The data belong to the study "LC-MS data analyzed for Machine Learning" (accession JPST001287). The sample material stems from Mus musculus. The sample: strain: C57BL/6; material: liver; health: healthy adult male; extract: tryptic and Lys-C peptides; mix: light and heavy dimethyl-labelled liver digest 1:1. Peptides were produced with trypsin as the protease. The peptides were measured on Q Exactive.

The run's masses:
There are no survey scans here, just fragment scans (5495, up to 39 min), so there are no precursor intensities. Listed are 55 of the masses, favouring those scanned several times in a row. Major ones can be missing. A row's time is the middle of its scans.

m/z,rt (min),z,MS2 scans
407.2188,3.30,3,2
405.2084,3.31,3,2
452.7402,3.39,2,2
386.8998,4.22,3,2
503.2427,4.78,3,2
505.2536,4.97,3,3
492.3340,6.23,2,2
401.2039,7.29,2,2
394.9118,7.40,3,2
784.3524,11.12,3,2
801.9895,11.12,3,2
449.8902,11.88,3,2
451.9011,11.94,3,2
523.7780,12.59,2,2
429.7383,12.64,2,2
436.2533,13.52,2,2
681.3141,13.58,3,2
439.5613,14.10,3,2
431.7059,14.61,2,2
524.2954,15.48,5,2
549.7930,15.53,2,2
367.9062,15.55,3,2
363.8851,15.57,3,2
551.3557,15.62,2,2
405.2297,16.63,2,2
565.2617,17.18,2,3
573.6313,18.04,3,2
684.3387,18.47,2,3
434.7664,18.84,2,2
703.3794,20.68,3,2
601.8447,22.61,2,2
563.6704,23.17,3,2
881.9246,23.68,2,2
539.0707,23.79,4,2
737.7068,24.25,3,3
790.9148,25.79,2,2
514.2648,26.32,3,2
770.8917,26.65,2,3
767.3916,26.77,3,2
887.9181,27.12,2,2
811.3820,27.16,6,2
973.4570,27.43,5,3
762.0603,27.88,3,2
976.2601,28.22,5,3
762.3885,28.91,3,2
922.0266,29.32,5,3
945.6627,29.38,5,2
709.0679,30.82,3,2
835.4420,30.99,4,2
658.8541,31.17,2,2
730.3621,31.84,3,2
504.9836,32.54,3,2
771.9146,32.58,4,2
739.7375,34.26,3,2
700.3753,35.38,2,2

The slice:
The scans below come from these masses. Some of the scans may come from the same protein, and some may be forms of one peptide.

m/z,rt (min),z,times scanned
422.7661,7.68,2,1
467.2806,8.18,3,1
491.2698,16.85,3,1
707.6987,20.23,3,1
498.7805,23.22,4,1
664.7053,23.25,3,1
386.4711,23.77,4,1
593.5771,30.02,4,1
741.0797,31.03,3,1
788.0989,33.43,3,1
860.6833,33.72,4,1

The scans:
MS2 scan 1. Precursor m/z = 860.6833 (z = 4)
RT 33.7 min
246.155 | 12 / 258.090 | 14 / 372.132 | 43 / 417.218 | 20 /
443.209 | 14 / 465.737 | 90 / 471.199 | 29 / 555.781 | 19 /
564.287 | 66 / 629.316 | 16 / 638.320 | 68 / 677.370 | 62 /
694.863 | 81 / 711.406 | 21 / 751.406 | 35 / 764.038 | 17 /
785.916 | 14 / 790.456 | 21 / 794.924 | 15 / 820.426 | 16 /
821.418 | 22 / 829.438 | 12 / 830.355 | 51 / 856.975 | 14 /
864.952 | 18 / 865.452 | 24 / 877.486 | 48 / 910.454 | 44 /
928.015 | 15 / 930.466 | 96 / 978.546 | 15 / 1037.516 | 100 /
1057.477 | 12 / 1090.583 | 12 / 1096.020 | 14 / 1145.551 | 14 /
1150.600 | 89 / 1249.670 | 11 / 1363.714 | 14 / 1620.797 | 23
Hits:
* [+28.0313]-KTK[+28.0313]GSPC[+57.0215]DPTFILSC[+57.0215]APC[+57.0215]NVIC[+57.0215]SIIFQNR [moderate, 75%]
* K[+28.0313]TK[+28.0313]GSPC[+57.0215]DPTFILSC[+57.0215]APC[+57.0215]NVIC[+57.0215]SIIFQNR [very low, 15%]
Fragment ions under the best match: internal PC[+57.0215] 258.090; internal PC[+57.0215]N 372.132; y3 417.218; b8^2 465.737; internal PC[+57.0215]NV 471.199; b10-18^2 555.781; y4 564.287; b11-18^2 629.316; b11^2 638.320; y5 677.370; b12^2 694.863; b13^2 751.406; b20^3 764.038; b14-18^2 785.916; y6 790.456; b14^2 794.924; y7 877.486; b16^2 910.454; b8 930.466; y8 1037.516; b19^2 1096.020; b20^2 1145.551; y9 1150.600; y10 1249.670; y11 1363.714; y13 1620.797

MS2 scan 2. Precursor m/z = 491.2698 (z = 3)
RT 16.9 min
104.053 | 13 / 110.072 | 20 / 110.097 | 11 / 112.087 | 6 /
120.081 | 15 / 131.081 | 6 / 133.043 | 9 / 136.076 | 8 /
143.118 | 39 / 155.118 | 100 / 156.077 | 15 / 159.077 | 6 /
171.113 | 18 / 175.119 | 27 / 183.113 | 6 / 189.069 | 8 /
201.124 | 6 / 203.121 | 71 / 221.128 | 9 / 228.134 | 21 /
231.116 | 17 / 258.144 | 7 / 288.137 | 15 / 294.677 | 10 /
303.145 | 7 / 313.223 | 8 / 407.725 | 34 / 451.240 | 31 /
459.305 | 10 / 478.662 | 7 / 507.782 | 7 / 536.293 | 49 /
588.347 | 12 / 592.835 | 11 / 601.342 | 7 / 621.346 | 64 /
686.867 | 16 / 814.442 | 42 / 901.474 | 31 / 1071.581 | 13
Hits:
* VMGLGLSPEEK[+28.0313]QR [high, 90%]
Fragment ions: immonium M 104.053; immonium R-17 112.087; internal GL-28 143.118; internal GL 171.113; y1 175.119; internal LS-18 183.113; internal MG 189.069; internal LS 201.124; a2 203.121; internal GLG 228.134; b2 231.116; internal GLS 258.144; b3 288.137; y4^2 294.677; y6^2 407.725; y7^2 451.240; y3 459.305; y8^2 507.782; y9^2 536.293; y4 588.347; y10^2 592.835; y11^2 621.346; y12^2 686.867; y6 814.442; y7 901.474; y9 1071.581

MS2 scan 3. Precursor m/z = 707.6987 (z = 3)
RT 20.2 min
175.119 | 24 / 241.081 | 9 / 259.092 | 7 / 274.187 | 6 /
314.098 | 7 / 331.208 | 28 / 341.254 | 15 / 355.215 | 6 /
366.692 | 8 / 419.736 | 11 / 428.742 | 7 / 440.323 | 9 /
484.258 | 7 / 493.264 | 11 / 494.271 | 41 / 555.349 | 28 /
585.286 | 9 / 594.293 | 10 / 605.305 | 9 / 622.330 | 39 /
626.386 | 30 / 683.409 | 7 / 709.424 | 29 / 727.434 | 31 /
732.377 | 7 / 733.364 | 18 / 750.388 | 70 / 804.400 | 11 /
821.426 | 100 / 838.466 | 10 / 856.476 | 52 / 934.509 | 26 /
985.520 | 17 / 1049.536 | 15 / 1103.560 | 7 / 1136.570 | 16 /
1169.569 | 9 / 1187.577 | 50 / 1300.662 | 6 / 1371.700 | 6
Hits:
* LAK[+28.0313]VDATEESDLAQQYGVR [high, 85%]
* none of these [very low, 15%]
Fragment ions: y1 175.119; internal EE-18 241.081; internal EE 259.092; y2 274.187; y3 331.208; b3 341.254; b7-18^2 355.215; b8-18^2 419.736; b8^2 428.742; b4 440.323; b9-18^2 484.258; b9^2 493.264; y4 494.271; b5 555.349; b11-18^2 585.286; b11^2 594.293; y5-17 605.305; y5 622.330; b6 626.386; b7-18 709.424; b7 727.434; y6-17 733.364; y6 750.388; y7-17 804.400; y7 821.426; b8-18 838.466; b8 856.476; y8 934.509; b9 985.520; y9 1049.536; y10 1136.570; b11-18 1169.569; b11 1187.577; b12 1300.662; b13 1371.700

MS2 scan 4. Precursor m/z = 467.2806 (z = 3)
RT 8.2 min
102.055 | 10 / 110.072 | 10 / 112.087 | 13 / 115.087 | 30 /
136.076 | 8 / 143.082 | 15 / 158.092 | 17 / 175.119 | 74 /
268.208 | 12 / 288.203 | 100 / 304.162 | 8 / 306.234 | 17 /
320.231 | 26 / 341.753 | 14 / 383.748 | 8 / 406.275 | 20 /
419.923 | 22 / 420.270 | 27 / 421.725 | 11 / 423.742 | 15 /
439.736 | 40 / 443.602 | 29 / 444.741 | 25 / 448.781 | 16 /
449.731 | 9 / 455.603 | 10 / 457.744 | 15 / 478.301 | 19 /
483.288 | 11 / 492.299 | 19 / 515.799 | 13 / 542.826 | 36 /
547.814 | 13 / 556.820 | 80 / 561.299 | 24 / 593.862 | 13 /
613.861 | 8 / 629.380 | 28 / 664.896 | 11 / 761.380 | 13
Hits:
* AAAK[+28.0313]LK[+28.0313]AEGSEIR [high, 90%]
Fragment ions: immonium E 102.055; immonium R-17 112.087; a2 115.087; b2 143.082; y1-17 158.092; y1 175.119; y2 288.203; b6^2 320.231; y11^3 419.923; b8^2 420.270; y12^3 443.602; b9^2 448.781; b10-18^2 483.288; b10^2 492.299; y9^2 515.799; b11-18^2 547.814; b11^2 556.820; y5 561.299; y10^2 593.862; y11^2 629.380; y12^2 664.896; y7 761.380

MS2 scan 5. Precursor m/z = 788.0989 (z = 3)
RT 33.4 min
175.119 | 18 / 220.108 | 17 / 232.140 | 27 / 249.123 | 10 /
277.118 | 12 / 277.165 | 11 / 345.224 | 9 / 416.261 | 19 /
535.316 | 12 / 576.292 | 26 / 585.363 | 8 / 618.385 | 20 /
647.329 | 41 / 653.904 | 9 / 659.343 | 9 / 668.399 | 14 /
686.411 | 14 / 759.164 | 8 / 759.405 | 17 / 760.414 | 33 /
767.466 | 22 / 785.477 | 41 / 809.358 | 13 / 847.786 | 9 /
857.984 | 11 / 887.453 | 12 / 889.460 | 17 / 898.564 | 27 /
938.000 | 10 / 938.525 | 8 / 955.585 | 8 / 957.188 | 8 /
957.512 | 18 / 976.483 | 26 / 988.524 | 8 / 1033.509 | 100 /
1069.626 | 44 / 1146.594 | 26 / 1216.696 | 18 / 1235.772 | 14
Hits:
* EVK[+28.0313]SITVIGGGFLGSELAC[+57.0215]ALGR [high, 85%]
* none of these [very low, 15%]
Fragment ions: y1 175.119; y2 232.140; y3 345.224; y4 416.261; b11^2 535.316; y5 576.292; b5 585.363; y6 647.329; b6-18 668.399; b6 686.411; y7 760.414; b7-18 767.466; b7 785.477; y8 889.460; b8 898.564; b9 955.585; y9 976.483; y10 1033.509; b11 1069.626; y11 1146.594; b12 1216.696

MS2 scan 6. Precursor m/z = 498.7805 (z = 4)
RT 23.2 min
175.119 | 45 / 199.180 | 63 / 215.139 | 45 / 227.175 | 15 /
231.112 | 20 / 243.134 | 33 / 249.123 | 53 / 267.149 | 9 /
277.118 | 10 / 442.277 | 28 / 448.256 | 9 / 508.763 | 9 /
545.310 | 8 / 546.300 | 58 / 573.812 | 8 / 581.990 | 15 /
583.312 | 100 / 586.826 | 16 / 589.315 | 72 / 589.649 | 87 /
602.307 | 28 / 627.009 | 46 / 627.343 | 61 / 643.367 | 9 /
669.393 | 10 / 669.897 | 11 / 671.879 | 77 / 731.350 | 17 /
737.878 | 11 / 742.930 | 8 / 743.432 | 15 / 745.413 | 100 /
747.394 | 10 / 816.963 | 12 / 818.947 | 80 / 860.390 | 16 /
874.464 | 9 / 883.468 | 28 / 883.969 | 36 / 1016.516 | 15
Hits:
* ILEFFGLK[+28.0313]K[+28.0313]EEC[+57.0215]PAVR [high, 90%]
Fragment ions: y1 175.119; a2 199.180; internal LE-28 215.139; b2 227.175; internal LE 243.134; internal EF-28 249.123; internal EF 277.118; y4 442.277; y11^3 448.256; y8^2 508.763; y13^3 546.300; y9^2 586.826; y14^3 589.315; y14^3 M+1 589.649; y5 602.307; y15^3 627.009; y15^3 M+1 627.343; y10^2 643.367; y11^2 671.879; y6 731.350; y12^2 745.413; y13^2 818.947; y7 860.390; y14-18^2 874.464; y14^2 883.468; y14^2 M+1 883.969; y8 1016.516

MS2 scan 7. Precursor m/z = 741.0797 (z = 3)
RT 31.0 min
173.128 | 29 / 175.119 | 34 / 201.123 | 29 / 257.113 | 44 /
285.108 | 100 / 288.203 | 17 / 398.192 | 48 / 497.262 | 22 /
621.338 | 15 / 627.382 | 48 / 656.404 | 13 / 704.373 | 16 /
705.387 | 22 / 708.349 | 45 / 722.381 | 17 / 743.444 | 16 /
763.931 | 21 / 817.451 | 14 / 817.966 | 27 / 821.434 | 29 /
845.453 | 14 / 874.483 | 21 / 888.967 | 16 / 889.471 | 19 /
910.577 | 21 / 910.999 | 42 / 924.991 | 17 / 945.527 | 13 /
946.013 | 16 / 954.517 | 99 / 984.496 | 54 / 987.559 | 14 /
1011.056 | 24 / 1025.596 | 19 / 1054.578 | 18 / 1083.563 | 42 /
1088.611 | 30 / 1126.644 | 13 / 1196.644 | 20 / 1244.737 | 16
Hits:
* LSISGEYNLK[+28.0313]TLMSPLGITR [high, 90%]
Fragment ions: a2 173.128; y1 175.119; b2 201.123; y6 656.404; y7 743.444; y14^2 817.966; y8 874.483; y16^2 910.999; y17^2 954.517; y9 987.559; y18^2 1011.056; y19^2 1054.578; y10 1088.611; y11 1244.737

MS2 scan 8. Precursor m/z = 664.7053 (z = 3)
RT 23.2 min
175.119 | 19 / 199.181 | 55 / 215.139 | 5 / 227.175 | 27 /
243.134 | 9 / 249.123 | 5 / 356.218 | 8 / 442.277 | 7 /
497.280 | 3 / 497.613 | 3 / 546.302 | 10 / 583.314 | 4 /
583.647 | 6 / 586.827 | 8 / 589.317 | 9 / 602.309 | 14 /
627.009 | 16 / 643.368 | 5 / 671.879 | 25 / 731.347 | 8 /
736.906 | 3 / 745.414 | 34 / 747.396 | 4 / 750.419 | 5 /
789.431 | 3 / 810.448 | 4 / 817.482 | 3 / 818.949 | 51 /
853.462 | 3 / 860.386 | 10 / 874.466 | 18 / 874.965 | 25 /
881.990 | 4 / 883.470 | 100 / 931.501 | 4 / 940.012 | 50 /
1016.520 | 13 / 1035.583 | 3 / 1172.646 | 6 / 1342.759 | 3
The same neutral mass as scan 6, in a different charge state and at about the same time. The peaks in common include that scan's y10^2, y11^2, y12^2, y13^2, y13^3, y14^2, y14^3 and y15^3.
Hits:
* ILEFFGLK[+28.0313]K[+28.0313]EEC[+57.0215]PAVR [high, 90%]
Fragment ions: y1 175.119; a2 199.181; internal LE-28 215.139; b2 227.175; internal LE 243.134; b3 356.218; y4 442.277; y13^3 546.302; y9^2 586.827; y14^3 589.317; y5 602.309; y15^3 627.009; y10^2 643.368; y11^2 671.879; y6 731.347; y12-17^2 736.906; y12^2 745.414; y13^2 818.949; y7 860.386; y14-18^2 874.466; y14-18^2 M+1 874.965; y14^2 883.470; y15-17^2 931.501; y15^2 940.012; y8 1016.520; y9 1172.646; y11 1342.759

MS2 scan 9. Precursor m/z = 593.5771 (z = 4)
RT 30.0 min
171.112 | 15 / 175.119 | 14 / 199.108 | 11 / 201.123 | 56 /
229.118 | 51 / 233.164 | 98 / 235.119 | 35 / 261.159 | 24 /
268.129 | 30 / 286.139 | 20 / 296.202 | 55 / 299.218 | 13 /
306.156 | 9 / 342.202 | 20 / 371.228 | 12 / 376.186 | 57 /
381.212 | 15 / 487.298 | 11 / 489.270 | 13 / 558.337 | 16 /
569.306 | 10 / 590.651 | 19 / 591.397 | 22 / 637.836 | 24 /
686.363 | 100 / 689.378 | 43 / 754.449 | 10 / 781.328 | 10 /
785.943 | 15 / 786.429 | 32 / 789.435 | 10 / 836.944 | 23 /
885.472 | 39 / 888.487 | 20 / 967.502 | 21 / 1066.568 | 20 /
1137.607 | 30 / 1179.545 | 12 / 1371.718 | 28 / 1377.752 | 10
Hits:
* FIDLLPTSLPHAVTC[+57.0215]DIK[+28.0313]FR [high, 85%]
* none of these [very low, 15%]
Fragment ions: internal AV 171.112; y1 175.119; internal PT 199.108; internal SL 201.123; internal ID 229.118; a2 233.164; internal PH 235.119; b2 261.159; internal PTS-18 268.129; internal PTS 286.139; y4^2 296.202; internal PHA 306.156; internal IDL 342.202; b3 376.186; b4 489.270; y9^2 569.306; y15^3 590.651; y4 591.397; y10^2 637.836; y11^2 686.363; y14^2 836.944; y15^2 885.472; y7 967.502; y8 1066.568; y9 1137.607; y11 1371.718

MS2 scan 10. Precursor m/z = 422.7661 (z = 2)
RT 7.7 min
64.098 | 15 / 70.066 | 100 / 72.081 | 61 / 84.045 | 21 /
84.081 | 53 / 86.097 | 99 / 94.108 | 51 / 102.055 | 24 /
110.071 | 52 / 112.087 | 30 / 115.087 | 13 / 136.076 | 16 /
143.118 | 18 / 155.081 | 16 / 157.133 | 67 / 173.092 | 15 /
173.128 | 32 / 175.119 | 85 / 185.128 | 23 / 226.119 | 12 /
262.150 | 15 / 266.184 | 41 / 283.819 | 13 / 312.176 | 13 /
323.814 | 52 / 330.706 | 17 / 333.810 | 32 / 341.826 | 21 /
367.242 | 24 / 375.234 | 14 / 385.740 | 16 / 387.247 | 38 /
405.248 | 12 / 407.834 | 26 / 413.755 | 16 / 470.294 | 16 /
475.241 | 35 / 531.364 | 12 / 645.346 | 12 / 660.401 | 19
Hits:
* ALEK[+28.0313]ISR [high, 90%]
Fragment ions: immonium E-18 84.045; immonium L/I 86.097; immonium E 102.055; immonium R-17 112.087; a2 157.133; y1 175.119; b2 185.128; y2 262.150; y4^2 266.184; y5^2 330.706; y3 375.234; y6^2 387.247; b4 470.294; y4 531.364; y5 660.401

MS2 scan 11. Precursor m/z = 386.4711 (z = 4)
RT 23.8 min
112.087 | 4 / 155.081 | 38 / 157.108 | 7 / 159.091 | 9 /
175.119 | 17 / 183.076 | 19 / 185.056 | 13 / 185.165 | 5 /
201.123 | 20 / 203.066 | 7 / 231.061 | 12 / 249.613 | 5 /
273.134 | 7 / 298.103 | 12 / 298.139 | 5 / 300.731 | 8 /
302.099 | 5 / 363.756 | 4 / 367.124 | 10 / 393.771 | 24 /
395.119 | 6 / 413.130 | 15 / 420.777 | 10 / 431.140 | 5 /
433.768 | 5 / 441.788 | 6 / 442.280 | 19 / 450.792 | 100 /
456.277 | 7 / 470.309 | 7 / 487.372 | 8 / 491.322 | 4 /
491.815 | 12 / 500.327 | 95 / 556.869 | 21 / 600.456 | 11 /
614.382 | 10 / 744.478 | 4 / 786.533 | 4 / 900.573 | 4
Hits:
* EADDIVNWLK[+28.0313]K[+28.0313]R [high, 90%]
Fragment ions: immonium R-17 112.087; y1-18 157.108; immonium W 159.091; y1 175.119; b2-18 183.076; internal DD-28 203.066; internal DD 231.061; b3-18 298.103; y4^2 300.731; internal ADD 302.099; y5^2 393.771; b4-18 413.130; b4 431.140; y6-17^2 442.280; y6^2 450.792; y3 487.372; y7-17^2 491.815; y7^2 500.327; y8^2 556.869; y4 600.456; y9^2 614.382; y5 786.533; y6 900.573

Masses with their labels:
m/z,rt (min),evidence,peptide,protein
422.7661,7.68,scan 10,ALEK[+28.0313]ISR,Aifm1 (or a close relative)
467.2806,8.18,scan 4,AAAK[+28.0313]LK[+28.0313]AEGSEIR,P4hb
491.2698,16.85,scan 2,VMGLGLSPEEK[+28.0313]QR,Aifm1
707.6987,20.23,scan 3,LAK[+28.0313]VDATEESDLAQQYGVR,P4hb
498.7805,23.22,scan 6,ILEFFGLK[+28.0313]K[+28.0313]EEC[+57.0215]PAVR,P4hb
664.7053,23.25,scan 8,ILEFFGLK[+28.0313]K[+28.0313]EEC[+57.0215]PAVR,P4hb
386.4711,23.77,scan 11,EADDIVNWLK[+28.0313]K[+28.0313]R,P4hb
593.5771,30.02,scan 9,FIDLLPTSLPHAVTC[+57.0215]DIK[+28.0313]FR,Cyp2c29
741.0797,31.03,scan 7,LSISGEYNLK[+28.0313]TLMSPLGITR,Serpina1a (or a close relative)
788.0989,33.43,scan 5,EVK[+28.0313]SITVIGGGFLGSELAC[+57.0215]ALGR,Aifm1
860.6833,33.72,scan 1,[+28.0313]-KTK[+28.0313]GSPC[+57.0215]DPTFILSC[+57.0215]APC[+57.0215]NVIC[+57.0215]SIIFQNR (site uncertain),Cyp2c29

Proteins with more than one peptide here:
- Scans 1 and 9: 2 peptides of Cytochrome P450 2C29 (Cyp2c29, Q64458). These scans cover residues 158-186 and 358-377 of its 490 residues.
- Scans 2, 5 and 10: 3 peptides of Apoptosis-inducing factor 1, mitochondrial (Aifm1, Q9Z0X1). These scans cover residues 98-110 and 291-320 of its 612 residues. 1 of the peptides could also come from a close relative.
- Scans 3, 4, 6, 8 and 11: 4 peptides of Protein disulfide-isomerase (P4hb, P09103). These scans cover residues 68-99, 123-134 and 303-318 of its 509 residues.